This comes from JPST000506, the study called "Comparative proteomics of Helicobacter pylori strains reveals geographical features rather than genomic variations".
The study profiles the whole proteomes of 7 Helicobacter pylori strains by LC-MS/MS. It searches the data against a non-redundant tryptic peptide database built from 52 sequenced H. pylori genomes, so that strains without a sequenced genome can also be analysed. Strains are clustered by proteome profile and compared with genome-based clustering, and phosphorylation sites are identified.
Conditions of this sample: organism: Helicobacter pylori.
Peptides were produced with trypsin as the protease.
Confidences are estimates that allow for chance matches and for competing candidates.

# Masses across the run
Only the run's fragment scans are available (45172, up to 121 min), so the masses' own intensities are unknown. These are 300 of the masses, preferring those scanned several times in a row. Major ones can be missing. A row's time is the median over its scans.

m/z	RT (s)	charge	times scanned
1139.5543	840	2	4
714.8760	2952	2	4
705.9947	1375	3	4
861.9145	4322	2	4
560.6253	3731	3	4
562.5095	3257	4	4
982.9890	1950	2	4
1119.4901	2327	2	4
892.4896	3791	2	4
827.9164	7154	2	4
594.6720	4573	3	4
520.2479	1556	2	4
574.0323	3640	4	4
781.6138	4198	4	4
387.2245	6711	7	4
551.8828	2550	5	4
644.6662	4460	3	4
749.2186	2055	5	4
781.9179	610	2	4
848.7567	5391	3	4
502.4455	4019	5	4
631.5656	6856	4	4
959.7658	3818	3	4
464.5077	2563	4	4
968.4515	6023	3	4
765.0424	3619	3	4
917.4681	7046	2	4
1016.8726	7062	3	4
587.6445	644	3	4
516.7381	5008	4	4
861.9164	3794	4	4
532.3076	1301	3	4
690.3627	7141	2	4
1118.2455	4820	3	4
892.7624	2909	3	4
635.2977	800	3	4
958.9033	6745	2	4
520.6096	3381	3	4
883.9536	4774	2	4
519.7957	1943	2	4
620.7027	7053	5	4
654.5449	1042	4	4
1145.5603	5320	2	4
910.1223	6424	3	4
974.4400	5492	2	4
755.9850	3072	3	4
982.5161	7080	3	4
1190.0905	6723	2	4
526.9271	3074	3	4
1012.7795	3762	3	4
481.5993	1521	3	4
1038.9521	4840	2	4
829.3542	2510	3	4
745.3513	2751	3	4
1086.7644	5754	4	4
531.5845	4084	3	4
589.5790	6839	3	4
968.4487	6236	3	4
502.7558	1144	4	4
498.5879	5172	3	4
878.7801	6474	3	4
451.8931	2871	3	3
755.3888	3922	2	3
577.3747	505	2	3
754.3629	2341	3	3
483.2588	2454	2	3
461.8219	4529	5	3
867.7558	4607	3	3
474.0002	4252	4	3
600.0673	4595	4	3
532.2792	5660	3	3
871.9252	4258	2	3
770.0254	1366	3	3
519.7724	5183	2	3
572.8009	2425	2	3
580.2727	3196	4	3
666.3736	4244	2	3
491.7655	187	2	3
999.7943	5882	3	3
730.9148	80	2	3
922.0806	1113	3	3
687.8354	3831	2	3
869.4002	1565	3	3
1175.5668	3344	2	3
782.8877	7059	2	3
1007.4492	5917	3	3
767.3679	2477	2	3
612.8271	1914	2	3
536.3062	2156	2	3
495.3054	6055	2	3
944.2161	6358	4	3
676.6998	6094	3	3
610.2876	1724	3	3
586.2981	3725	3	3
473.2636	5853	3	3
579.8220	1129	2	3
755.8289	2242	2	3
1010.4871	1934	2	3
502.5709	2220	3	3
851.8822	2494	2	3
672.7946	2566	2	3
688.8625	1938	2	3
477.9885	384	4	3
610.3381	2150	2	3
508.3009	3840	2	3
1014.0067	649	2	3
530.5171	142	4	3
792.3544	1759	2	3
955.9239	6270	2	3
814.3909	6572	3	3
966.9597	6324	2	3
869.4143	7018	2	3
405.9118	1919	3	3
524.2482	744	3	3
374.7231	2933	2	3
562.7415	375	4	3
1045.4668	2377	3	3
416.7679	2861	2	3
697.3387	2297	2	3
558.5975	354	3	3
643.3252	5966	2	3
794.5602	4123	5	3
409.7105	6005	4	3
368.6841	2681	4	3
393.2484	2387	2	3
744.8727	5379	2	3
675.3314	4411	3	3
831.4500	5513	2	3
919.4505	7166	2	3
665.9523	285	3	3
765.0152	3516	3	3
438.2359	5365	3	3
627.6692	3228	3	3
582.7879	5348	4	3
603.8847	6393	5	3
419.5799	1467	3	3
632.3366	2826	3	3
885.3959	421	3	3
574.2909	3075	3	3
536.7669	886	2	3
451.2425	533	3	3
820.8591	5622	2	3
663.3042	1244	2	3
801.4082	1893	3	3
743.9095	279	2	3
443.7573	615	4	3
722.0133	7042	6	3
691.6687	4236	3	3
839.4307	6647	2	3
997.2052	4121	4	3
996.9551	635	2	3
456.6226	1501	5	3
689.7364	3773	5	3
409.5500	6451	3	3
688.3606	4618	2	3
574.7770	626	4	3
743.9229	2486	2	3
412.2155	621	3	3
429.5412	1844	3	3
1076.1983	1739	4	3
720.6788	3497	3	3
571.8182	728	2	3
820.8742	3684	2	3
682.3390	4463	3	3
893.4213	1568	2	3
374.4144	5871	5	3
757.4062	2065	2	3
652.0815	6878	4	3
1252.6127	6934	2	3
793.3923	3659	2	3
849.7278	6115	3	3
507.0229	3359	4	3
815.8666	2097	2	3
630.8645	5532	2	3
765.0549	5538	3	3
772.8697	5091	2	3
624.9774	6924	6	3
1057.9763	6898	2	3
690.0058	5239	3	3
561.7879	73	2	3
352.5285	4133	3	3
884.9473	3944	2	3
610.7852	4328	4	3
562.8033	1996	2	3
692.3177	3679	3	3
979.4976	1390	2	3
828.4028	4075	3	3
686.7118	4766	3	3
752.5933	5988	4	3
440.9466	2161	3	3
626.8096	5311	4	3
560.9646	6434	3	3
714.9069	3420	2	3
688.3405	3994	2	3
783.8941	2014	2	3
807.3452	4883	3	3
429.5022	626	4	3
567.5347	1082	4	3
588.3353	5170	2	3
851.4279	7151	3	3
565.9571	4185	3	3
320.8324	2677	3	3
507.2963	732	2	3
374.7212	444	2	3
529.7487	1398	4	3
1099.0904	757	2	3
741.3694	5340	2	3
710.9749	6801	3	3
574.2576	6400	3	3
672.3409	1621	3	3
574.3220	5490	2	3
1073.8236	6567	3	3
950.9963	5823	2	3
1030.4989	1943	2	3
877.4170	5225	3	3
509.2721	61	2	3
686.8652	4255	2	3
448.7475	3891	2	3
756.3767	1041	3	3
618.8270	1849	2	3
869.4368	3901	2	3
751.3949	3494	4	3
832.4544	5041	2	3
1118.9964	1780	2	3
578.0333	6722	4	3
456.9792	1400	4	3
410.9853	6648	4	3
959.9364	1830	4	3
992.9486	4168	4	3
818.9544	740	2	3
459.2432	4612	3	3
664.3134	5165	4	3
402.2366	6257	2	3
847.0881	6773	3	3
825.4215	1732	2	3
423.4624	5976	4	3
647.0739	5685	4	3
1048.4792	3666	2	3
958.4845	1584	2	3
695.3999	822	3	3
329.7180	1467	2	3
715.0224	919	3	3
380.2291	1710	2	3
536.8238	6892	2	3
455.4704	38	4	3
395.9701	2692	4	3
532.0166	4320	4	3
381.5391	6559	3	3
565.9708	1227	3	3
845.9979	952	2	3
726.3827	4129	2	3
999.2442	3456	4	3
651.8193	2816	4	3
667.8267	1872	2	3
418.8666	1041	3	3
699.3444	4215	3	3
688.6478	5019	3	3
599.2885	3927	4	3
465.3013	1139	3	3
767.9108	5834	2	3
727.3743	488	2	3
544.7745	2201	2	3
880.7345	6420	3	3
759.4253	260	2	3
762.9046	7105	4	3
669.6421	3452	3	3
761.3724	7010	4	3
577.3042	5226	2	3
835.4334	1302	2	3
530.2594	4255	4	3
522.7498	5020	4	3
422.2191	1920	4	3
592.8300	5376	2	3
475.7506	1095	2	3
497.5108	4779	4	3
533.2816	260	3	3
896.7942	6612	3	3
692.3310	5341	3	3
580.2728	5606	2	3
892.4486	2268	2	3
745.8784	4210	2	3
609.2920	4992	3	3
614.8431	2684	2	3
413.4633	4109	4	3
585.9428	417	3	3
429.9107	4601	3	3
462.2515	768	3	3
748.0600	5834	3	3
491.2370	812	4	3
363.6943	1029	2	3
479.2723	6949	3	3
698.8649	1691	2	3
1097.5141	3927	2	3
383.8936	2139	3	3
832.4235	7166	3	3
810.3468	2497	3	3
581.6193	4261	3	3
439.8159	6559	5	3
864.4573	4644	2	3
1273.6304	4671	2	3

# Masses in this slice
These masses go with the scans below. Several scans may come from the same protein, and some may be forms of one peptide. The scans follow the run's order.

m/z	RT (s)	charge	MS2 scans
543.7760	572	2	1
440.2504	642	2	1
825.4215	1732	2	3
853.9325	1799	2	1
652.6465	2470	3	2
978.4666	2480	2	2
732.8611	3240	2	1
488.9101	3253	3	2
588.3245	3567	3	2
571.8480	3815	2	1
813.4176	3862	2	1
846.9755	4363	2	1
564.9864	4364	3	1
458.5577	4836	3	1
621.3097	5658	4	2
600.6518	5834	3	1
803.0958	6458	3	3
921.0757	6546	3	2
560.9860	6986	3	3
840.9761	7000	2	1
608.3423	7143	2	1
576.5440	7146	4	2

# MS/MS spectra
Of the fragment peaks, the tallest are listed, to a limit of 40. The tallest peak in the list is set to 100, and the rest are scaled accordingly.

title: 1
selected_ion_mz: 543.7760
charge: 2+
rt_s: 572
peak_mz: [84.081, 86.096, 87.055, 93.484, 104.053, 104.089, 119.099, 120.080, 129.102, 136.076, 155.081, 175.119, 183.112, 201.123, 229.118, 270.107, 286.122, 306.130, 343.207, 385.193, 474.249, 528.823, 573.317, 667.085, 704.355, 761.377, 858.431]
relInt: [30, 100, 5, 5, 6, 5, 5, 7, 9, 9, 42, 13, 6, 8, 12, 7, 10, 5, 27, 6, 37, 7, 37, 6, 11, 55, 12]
Fragment matches: y1 175.119 | y3 343.207 | y4 474.249 | y5 573.317 | y6 704.355 | y7 761.377 | y8 858.431 | b2 229.118 | a2 201.123 | int PG 155.081 | int DPG 270.107 | int PGM 286.122 | int PGMV 385.193 | L/I immonium 86.096 | M immonium 104.053
Candidate: IDPGMVMPAR
Match probability: 99%

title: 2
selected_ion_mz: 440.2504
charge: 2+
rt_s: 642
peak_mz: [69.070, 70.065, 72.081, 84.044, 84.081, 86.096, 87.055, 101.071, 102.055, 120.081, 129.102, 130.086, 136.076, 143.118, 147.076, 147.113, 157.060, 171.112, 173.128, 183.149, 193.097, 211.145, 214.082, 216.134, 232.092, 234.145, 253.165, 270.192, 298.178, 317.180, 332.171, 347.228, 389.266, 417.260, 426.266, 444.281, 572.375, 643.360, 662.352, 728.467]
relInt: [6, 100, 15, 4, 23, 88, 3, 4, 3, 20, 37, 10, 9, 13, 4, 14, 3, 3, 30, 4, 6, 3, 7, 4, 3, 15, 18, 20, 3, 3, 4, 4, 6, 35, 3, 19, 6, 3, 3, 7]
Fragment matches: y1 147.113 | y2 234.145 | y1-H2O 129.102 | y1-NH3 130.086 | y2-H2O 216.134 | y6-NH3 662.352 | a2 173.128 | K-NH3 immonium 84.081 | L/I immonium 86.096 | N immonium 87.055 | F immonium 120.081
Candidate: SLNALFSK
Match probability: 30%
Also possible: anything else (70%)

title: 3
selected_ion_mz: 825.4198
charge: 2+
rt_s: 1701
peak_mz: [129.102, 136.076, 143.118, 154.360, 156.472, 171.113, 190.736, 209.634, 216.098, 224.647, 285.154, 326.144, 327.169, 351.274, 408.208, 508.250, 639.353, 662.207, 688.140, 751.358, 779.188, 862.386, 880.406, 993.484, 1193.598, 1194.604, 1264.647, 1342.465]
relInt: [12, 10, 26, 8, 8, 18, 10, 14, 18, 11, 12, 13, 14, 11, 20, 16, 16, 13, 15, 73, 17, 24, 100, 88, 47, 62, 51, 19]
Fragment matches: y4 408.208 | y9 751.358 | y10 880.406 | y11 993.484 | y13 1193.598 | y14 1264.647 | b2 171.113 | b3 285.154 | y1-H2O 129.102 | y10-H2O 862.386 | a2 143.118 | int NT 216.098 | y13 M+1 1194.604
Candidate: GLNTASLIEGGASASSSK
Match probability: 90%

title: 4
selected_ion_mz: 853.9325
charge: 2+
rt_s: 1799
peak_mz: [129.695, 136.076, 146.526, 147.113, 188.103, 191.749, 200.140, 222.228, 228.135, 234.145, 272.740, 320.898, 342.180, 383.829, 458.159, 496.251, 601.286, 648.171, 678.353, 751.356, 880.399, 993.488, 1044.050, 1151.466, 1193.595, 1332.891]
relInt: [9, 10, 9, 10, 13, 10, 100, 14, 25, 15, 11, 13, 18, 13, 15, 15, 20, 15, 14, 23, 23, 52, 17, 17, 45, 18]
Against scan 3, the neutral mass is about 57.03 Da heavier. Recurring here: scan 3's y9, y10, y11 and y13. Shifted by that mass: that scan's b2 to 228.135, b3 to 342.180.
Fragment matches: y1 147.113 | y2 234.145 | y9 751.356 | y10 880.399 | y11 993.488 | y13 1193.595 | b2 228.135 | b3 342.180 | b6 601.286 | b5-H2O 496.251 | a2 200.140
Candidate: (cam)-GLNTASLIEGGASASSSK
Match probability: 70%
Also possible: anything else (30%)

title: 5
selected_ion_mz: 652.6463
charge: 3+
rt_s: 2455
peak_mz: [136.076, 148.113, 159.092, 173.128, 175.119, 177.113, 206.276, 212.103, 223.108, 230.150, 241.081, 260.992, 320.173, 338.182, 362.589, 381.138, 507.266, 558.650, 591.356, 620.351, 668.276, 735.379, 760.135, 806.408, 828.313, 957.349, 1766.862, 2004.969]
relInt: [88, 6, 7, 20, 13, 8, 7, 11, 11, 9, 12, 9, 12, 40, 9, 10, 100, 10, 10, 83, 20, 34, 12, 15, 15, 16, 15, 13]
Fragment matches: y1 175.119 | y4 507.266 | y5 620.351 | y6 735.379 | y7 806.408 | a2 223.108 | int PN 212.103 | int HSI-H2O 320.173 | int HSI 338.182 | Y immonium 136.076
Candidate: YSYTHSISPNADIGQFR
Match probability: 90%

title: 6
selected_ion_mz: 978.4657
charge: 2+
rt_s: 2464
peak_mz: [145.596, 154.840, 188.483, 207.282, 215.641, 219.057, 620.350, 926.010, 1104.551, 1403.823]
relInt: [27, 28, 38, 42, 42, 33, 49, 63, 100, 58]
Fragment matches: y5 620.350 | y10 1104.551
Candidate: YSYTHSISPNADIGQFR
Match probability: 60%
Also possible: anything else (40%)

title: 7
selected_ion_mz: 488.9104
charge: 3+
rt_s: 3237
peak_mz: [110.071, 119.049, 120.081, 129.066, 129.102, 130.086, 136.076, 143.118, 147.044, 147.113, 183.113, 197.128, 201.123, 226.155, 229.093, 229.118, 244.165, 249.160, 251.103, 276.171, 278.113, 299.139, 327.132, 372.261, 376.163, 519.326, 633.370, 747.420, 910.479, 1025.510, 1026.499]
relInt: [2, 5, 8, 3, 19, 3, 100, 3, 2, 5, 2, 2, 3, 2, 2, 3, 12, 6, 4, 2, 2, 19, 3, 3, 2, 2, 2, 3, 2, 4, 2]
Fragment matches: y1 147.113 | y2 244.165 | y3 372.261 | y4 519.326 | y5 633.370 | y6 747.420 | y7 910.479 | y8 1025.510 | b2 327.132 | y1-H2O 129.102 | y1-NH3 130.086 | y2-H2O 226.155 | a2 299.139 | int LD-CO 201.123 | int NN 229.093 | int LD 229.118 | int FK 276.171 | int YN 278.113 | int NNF 376.163 | F immonium 120.081 | Y immonium 136.076
Candidate: YYLDYNNFKPK
Match probability: 99%

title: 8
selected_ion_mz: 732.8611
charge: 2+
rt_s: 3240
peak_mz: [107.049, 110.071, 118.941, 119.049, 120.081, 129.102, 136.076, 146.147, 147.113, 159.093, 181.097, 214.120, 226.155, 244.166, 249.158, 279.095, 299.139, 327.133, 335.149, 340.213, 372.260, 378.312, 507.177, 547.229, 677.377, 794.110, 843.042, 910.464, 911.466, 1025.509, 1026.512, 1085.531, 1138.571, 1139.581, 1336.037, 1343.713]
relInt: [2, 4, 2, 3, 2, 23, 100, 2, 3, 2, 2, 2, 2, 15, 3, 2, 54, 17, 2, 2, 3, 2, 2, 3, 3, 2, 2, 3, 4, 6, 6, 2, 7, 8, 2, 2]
Same neutral mass as scan 7, at another charge and at about the same time. Recurring here: that scan's b2, y1, y2, y3, y7 and y8.
Fragment matches: y1 147.113 | y2 244.166 | y3 372.260 | y7 910.464 | y8 1025.509 | y9 1138.571 | b2 327.133 | y1-H2O 129.102 | y2-H2O 226.155 | a2 299.139 | int DY 279.095 | F immonium 120.081 | Y immonium 136.076 | y8 M+1 1026.512 | y9 M+1 1139.581
Candidate: YYLDYNNFKPK
Match probability: 99%

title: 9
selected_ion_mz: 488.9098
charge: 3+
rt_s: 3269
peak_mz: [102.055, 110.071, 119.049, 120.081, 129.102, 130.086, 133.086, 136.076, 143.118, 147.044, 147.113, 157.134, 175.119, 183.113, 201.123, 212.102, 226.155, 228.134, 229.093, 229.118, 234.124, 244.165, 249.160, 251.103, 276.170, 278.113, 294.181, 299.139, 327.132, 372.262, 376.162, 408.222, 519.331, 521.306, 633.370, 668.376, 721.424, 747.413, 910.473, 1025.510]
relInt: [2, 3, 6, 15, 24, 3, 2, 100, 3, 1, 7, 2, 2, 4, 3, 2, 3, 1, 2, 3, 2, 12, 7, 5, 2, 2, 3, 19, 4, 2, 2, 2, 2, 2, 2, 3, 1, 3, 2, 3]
The same neutral mass as scan 8, at another charge and at about the same time. Shared peaks include scan 8's b2, y1, y2, y3, y7 and y8.
Fragment matches: y1 147.113 | y2 244.165 | y3 372.262 | y4 519.331 | y5 633.370 | y6 747.413 | y7 910.473 | y8 1025.510 | b2 327.132 | y1-H2O 129.102 | y1-NH3 130.086 | y2-H2O 226.155 | a2 299.139 | int LD-CO 201.123 | int NN 229.093 | int LD 229.118 | int FK 276.170 | int YN 278.113 | int NNF 376.162 | F immonium 120.081 | Y immonium 136.076
Candidate: YYLDYNNFKPK
Match probability: 99%

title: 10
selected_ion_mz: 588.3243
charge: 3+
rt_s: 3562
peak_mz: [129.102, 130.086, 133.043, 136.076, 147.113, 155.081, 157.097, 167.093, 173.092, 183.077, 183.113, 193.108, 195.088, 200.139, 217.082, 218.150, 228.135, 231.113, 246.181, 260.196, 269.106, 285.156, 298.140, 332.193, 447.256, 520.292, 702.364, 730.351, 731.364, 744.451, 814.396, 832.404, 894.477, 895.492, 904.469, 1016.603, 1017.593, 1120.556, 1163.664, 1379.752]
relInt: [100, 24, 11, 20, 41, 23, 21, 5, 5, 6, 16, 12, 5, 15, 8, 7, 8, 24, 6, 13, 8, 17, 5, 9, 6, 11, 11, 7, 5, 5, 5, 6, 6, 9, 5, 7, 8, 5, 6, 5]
Fragment matches: y1 147.113 | y2 260.196 | y6 744.451 | y9 1016.603 | y10 1163.664 | y12 1379.752 | b2 157.097 | b3 285.156 | y1-NH3 130.086 | a2 129.102 | int VQ-CO 200.139 | int SE 217.082 | int VQ 228.135
Candidate: GVQVSEFGSKEEILIK
Match probability: 99%

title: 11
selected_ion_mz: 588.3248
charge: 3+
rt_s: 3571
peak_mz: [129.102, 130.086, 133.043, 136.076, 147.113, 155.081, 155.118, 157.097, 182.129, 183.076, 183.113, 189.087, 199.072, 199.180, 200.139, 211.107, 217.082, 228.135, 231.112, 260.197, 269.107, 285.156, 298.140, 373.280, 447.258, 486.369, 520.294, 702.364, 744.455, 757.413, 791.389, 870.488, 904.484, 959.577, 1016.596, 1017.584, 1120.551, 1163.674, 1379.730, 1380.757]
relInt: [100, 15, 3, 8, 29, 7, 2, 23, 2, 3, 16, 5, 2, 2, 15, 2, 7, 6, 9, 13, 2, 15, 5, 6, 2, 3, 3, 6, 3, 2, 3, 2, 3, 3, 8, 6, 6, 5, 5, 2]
The same precursor as scan 10 and at about the same time. The peaks in common include scan 10's b2, b3, y1, y2, y6, y9, y10 and y12.
Fragment matches: y1 147.113 | y2 260.197 | y3 373.280 | y4 486.369 | y6 744.455 | y8 959.577 | y9 1016.596 | y10 1163.674 | y12 1379.730 | b2 157.097 | b3 285.156 | y1-NH3 130.086 | a2 129.102 | int SE-CO 189.087 | int SE-H2O 199.072 | int VQ-CO 200.139 | int SE 217.082 | int VQ 228.135
Candidate: GVQVSEFGSKEEILIK
Match probability: 99%

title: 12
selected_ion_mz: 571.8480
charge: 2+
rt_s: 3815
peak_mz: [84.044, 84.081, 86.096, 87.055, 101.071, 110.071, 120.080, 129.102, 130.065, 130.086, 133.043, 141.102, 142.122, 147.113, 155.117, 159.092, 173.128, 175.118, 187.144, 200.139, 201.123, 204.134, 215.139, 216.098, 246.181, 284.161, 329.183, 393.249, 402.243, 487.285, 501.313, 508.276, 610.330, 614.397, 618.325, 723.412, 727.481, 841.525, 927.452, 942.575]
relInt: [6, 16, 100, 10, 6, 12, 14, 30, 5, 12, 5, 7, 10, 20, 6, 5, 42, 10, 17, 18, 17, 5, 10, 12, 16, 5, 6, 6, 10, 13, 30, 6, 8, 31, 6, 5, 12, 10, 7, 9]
Fragment matches: y1 175.118 | y3 402.243 | y4 501.313 | y5 614.397 | y6 727.481 | y7 841.525 | y8 942.575 | b2 201.123 | b3-H2O 284.161 | a2 173.128 | int LT-CO 187.144 | int LT 215.139 | int TN 216.098 | int LTN 329.183 | Q-NH3 immonium 84.044 | L/I immonium 86.096 | N immonium 87.055 | Q immonium 101.071
Candidate: SLTNLIVVQR
Match probability: 99%
Likely also present: GVERPAIC(cam)TLMPSVGK (3+), giving y1 147.113 | y2 204.134 | y5 487.285 | b6 610.330 | y6 618.325 | b7 723.412

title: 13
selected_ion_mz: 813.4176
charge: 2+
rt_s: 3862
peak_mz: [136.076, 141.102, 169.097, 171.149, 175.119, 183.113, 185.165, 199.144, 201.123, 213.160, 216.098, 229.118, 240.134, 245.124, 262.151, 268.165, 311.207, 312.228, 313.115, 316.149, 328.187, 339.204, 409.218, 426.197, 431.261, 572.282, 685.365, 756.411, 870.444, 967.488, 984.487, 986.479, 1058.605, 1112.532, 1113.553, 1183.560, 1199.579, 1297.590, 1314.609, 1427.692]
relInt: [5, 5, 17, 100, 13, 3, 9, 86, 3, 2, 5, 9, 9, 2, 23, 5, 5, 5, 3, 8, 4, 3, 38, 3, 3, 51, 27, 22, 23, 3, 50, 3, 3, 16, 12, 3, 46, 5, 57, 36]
Fragment matches: y1 175.119 | y2 262.151 | y3 409.218 | y4 572.282 | y5 685.365 | y6 756.411 | y8 984.487 | y10 1199.579 | y11 1314.609 | y12 1427.692 | b2 199.144 | b3 312.228 | y2-NH3 245.124 | y11-NH3 1297.590 | a2 171.149 | int VL-CO 185.165 | int LD-CO 201.123 | int VL 213.160 | int SQ 216.098 | int LD 229.118 | int LDS 316.149 | int VLD 328.187 | Y immonium 136.076
Candidate: VVLDSQNNALYFSR
Match probability: 99%

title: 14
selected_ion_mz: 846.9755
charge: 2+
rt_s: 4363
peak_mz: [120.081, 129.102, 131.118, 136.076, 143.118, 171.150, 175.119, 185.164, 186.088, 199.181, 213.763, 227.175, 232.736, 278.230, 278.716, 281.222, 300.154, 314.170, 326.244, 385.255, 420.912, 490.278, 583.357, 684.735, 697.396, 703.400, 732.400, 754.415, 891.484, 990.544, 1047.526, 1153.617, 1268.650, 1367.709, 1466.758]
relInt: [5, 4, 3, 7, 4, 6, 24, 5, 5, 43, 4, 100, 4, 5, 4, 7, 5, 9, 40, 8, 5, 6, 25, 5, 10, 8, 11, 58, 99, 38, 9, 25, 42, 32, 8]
Fragment matches: y1 175.119 | y3 385.255 | y5 583.357 | y6 697.396 | y7 754.415 | y8 891.484 | y9 990.544 | y10 1153.617 | y11 1268.650 | y12 1367.709 | y13 1466.758 | b2 227.175 | b3 326.244 | b6 703.400 | a2 199.181 | int VVD 314.170 | Y immonium 136.076
Candidate: LLVVDYVHGNPTPIR
Match probability: 99%

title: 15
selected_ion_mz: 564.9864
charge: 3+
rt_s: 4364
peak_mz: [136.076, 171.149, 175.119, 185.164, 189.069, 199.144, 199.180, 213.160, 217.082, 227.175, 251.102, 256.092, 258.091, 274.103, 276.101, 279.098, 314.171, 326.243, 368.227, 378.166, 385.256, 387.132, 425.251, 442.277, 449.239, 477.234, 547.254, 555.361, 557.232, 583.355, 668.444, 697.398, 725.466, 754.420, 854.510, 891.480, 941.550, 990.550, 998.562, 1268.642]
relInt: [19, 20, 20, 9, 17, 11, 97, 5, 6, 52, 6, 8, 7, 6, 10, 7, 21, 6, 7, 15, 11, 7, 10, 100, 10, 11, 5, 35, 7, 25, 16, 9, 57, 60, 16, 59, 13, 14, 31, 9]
The same neutral mass as scan 14, at another charge and at about the same time. Shared peaks include scan 14's y1, y3, y5, y6, y7, y8, y9 and y11.
Fragment matches: y1 175.119 | y3 385.256 | y5 583.355 | y6 697.398 | y7 754.420 | y8 891.480 | y9 990.550 | y11 1268.642 | b2 227.175 | b3 326.243 | y3-NH3 368.227 | a2 199.180 | int VV-CO 171.149 | int LV-CO 185.164 | int VV 199.144 | int LV 213.160 | int DY-CO 251.102 | int DY 279.098 | int VVD 314.171 | int VDY 378.166 | int VVDY 477.234 | Y immonium 136.076
Candidate: LLVVDYVHGNPTPIR
Match probability: 99%
Likely also present: MGSEGLIPGLR (2+), giving b2 189.069 | b3 276.101 | y4 442.277 | y5 555.361 | y6 668.444 | y7 725.466 | y8 854.510 | y10 998.562

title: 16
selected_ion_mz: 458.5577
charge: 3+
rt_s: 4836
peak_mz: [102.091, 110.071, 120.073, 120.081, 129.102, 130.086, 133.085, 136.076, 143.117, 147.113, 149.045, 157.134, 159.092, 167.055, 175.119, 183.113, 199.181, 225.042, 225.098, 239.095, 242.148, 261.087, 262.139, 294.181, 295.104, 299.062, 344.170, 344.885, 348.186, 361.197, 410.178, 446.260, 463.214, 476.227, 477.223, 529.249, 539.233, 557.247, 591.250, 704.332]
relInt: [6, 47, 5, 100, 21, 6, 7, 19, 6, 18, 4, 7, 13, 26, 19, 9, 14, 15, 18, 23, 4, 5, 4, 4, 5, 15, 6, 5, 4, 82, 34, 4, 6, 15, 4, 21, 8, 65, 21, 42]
Fragment matches: y1 175.119 | y2 361.197 | y3 476.227 | y4 591.250 | y5 704.332 | b2 225.098 | b4 410.178 | b5 557.247 | y2-NH3 344.170 | b5-H2O 539.233 | a5 529.249 | H immonium 110.071 | F immonium 120.081 | W immonium 159.092
Candidate: HSANFIIDDWR
Match probability: 99%

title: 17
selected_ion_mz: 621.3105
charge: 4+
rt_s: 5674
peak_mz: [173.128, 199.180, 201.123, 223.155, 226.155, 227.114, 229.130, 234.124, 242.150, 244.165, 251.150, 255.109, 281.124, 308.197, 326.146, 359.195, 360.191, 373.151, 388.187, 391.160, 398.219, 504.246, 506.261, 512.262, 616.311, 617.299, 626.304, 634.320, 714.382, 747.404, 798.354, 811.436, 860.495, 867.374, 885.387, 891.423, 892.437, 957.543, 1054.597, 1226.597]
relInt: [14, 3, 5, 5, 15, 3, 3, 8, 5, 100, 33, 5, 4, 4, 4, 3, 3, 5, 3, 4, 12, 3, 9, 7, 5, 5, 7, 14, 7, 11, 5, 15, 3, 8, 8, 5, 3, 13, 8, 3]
Fragment matches: nothing assigned
Candidate: no confident match

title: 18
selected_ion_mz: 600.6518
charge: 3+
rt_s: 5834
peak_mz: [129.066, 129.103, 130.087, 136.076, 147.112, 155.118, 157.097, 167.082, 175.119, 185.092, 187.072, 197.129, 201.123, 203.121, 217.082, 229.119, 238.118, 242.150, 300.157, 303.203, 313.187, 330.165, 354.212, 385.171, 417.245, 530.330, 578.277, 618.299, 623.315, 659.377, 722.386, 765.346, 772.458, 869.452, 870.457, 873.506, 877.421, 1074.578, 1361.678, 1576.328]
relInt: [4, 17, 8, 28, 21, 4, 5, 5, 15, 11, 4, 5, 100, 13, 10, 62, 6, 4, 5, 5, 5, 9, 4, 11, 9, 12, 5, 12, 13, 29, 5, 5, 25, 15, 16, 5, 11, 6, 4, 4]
Fragment matches: y1 147.112 | y3 303.203 | y4 417.245 | y5 530.330 | y6 659.377 | y7 772.458 | y8 873.506 | y10 1074.578 | y13 1361.678 | b2 229.119 | y1-H2O 129.103 | y1-NH3 130.087 | a2 201.123 | int GV 157.097 | int PS-H2O 167.082 | int PS 185.092 | int PSAE 385.171
Candidate: DILPSAENSTLELNGVK
Match probability: 99%

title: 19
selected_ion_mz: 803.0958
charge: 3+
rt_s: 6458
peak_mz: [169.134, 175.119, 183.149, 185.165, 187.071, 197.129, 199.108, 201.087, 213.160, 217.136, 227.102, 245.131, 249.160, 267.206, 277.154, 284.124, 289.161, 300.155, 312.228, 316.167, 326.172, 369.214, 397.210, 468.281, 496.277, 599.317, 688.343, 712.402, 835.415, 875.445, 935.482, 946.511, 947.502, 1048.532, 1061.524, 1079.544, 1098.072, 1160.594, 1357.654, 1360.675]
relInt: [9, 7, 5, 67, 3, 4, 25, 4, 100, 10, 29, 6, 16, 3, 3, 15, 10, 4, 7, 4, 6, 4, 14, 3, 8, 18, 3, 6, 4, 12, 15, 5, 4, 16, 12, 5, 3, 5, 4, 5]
Fragment matches: y1 175.119 | y3 289.161 | y8 875.445 | y19++ 935.482 | y21++ 1048.532 | y22++ 1098.072 | b2 213.160 | b3 312.228 | y14-NH3 1357.654 | a2 185.165 | int VP-CO 169.134 | int GE 187.071 | int VP 197.129 | int PE-CO 199.108 | int PE 227.102 | int EPG 284.124 | int GEL 300.155 | int VPE 326.172 | int PGEL 397.210 | int PGELV 496.277
Candidate: VIVPEPGELVGGSAARPNVFEGGR
Match probability: 90%

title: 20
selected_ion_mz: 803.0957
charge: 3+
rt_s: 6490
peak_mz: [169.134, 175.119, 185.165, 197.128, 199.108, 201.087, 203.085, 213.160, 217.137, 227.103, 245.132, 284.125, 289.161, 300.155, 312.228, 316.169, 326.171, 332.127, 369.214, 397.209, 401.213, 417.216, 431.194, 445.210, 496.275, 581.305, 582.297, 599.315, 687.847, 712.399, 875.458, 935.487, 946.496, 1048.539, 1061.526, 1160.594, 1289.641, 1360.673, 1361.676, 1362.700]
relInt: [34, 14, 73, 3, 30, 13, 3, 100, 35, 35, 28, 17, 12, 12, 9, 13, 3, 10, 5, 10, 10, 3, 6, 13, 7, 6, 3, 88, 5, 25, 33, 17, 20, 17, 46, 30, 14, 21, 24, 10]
Same precursor as scan 19. Recurring here: scan 19's b2, b3, y1, y3, y19++ and y21++.
Fragment matches: y1 175.119 | y3 289.161 | y14++ 687.847 | y19++ 935.487 | y21++ 1048.539 | b2 213.160 | b3 312.228 | a2 185.165 | int EPG 284.125 | int GEL 300.155 | int VPE 326.171 | int PGEL 397.209 | int PGELV 496.275
Candidate: VIVPEPGELVGGSAARPNVFEGGR
Match probability: 90%

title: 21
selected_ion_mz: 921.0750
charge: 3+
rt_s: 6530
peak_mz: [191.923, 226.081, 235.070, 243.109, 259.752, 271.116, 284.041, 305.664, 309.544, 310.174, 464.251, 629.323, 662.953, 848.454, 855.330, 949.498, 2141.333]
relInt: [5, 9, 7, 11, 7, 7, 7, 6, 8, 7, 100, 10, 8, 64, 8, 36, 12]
Fragment matches: nothing assigned
Candidate: no reliable match

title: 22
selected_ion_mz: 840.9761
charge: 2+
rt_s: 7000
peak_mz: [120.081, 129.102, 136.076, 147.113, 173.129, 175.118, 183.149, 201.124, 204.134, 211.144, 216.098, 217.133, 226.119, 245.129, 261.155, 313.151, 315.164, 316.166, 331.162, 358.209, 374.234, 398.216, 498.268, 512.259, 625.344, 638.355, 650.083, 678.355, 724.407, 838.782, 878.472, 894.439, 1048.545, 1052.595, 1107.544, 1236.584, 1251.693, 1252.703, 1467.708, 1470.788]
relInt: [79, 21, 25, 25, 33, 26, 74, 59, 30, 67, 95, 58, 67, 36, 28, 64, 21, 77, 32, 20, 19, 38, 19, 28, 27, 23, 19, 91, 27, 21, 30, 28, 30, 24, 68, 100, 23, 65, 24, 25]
Fragment matches: y1 147.113 | y2 261.155 | y3 398.216 | y4 512.259 | y5 625.344 | y6 724.407 | y9 1052.595 | y11 1252.703 | y13 1470.788 | b2 211.144 | b3 358.209 | y1-H2O 129.102 | b5-H2O 498.268 | a2 183.149 | int SLN 315.164 | int PFA 316.166 | F immonium 120.081
Candidate: LPFASLNTIVLNHNK
Match probability: 99%
Likely also present: GSVSIENDSIFNIER (2+), giving y1 175.118 | b4 331.162 | y5 678.355 | y7 878.472 | y9 1107.544 | y10 1236.584

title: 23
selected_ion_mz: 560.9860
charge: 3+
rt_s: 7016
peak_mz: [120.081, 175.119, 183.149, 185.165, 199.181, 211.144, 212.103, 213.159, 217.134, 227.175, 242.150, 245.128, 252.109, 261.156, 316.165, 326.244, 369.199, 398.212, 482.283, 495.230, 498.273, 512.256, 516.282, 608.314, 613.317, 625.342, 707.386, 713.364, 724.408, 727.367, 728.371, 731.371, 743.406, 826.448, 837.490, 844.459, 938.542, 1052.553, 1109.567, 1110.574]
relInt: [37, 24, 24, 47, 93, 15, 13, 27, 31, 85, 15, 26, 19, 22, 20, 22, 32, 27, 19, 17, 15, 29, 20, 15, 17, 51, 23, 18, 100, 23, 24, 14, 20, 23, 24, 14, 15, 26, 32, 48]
The same neutral mass as scan 22, at another charge and at about the same time. The peaks in common include that scan's b2, y2, y3, y4, y5 and y6.
Fragment matches: y2 261.156 | y3 398.212 | y4 512.256 | y5 625.342 | y6 724.408 | y7 837.490 | y8 938.542 | b2 211.144 | b5 516.282 | b7 743.406 | b8 844.459 | y4-NH3 495.230 | y5-NH3 608.314 | y6-NH3 707.386 | b5-H2O 498.273 | b8-H2O 826.448 | a2 183.149 | int IV-CO 185.165 | int IV 213.159 | int PF-CO 217.134 | int PF 245.128 | int NH 252.109 | int PFA 316.165 | int IVL 326.244 | F immonium 120.081
Candidate: LPFASLNTIVLNHNK
Match probability: 99%

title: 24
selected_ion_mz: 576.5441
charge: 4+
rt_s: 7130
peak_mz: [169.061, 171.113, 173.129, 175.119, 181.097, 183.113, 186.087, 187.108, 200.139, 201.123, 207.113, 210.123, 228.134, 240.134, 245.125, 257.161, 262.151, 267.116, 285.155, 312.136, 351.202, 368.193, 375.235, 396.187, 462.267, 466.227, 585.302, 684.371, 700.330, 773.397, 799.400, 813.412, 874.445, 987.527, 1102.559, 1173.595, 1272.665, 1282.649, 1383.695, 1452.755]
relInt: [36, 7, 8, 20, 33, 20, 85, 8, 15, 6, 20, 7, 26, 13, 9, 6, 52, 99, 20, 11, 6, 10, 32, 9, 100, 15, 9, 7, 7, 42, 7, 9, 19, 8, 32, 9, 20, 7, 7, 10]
Fragment matches: nothing assigned
Candidate: no peptide assigned

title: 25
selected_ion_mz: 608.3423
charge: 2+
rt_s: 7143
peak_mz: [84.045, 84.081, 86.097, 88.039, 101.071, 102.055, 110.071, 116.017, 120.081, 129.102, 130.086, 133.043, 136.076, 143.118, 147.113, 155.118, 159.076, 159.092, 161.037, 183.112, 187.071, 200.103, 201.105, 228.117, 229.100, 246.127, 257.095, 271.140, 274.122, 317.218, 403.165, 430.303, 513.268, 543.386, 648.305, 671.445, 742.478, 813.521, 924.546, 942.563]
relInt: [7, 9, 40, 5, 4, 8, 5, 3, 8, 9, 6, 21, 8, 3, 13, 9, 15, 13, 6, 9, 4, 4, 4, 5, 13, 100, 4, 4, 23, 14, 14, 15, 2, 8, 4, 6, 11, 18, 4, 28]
Fragment matches: y1 147.113 | y3 317.218 | y4 430.303 | y5 543.386 | y6 671.445 | y7 742.478 | y8 813.521 | y9 942.563 | b2 274.122 | b3 403.165 | y1-H2O 129.102 | y1-NH3 130.086 | y9-H2O 924.546 | a1 133.043 | a2 246.127 | int AQ 200.103 | int AAQ 271.140 | E-H2O immonium 84.045 | K-NH3 immonium 84.081 | L/I immonium 86.097 | Q immonium 101.071 | E immonium 102.055
Candidate: C(cam)LEAAQILGLK
Match probability: 99%

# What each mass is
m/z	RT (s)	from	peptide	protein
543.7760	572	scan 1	IDPGMVMPAR	flgE
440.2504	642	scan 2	SLNALFSK (only a guess)	-
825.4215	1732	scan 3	GLNTASLIEGGASASSSK	flgE
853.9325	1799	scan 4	(cam)-GLNTASLIEGGASASSSK (uncertain)	flgE, if the peptide is right
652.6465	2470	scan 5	YSYTHSISPNADIGQFR	flgE
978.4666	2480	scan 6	YSYTHSISPNADIGQFR (uncertain)	flgE, if the peptide is right
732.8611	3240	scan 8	YYLDYNNFKPK	Plasmid stabilization protein (A0ABD7CD56)
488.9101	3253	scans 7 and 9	YYLDYNNFKPK	Plasmid stabilization protein (A0ABD7CD56)
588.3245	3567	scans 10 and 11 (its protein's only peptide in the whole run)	GVQVSEFGSKEEILIK	secF (rests on one peptide)
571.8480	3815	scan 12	SLTNLIVVQR	flgE
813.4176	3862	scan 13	VVLDSQNNALYFSR	kdsB
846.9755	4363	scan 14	LLVVDYVHGNPTPIR	Plasmid stabilization protein (A0ABD7CD56)
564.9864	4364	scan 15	LLVVDYVHGNPTPIR	Plasmid stabilization protein (A0ABD7CD56)
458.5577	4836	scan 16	HSANFIIDDWR	Outer membrane protein (A0A2T6PFA7)
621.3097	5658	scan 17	unknown	-
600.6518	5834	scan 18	DILPSAENSTLELNGVK	flgE
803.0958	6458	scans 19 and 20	VIVPEPGELVGGSAARPNVFEGGR	flgE
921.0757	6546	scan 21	unknown	-
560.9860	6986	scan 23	LPFASLNTIVLNHNK	Plasmid stabilization protein (A0ABD7CD56)
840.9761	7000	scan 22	LPFASLNTIVLNHNK	Plasmid stabilization protein (A0ABD7CD56)
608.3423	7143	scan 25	C(cam)LEAAQILGLK	kdsB
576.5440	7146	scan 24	unknown	-

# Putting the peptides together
- Scans 1, 3, 5, 12, 18, 19 and 20: 6 peptides of Flagellar hook protein FlgE (flgE, P50610). These scans cover residues 170-179, 264-280, 362-378, 459-476, 514-537 and 685-694 of its 718 residues. Scans 4 and 6 may belong here too.
- Scans 7, 8, 9, 14, 15, 22 and 23: 3 peptides of Plasmid stabilization protein (HGK51_04210, A0ABD7CD56). These scans cover residues 219-233, 313-327 and 383-393 of its 564 residues.
- Scans 13 and 25: 2 peptides of 3-deoxy-manno-octulosonate cytidylyltransferase (kdsB, A0AAE5NZQ8). These scans cover residues 74-84 and 137-150 of its 243 residues.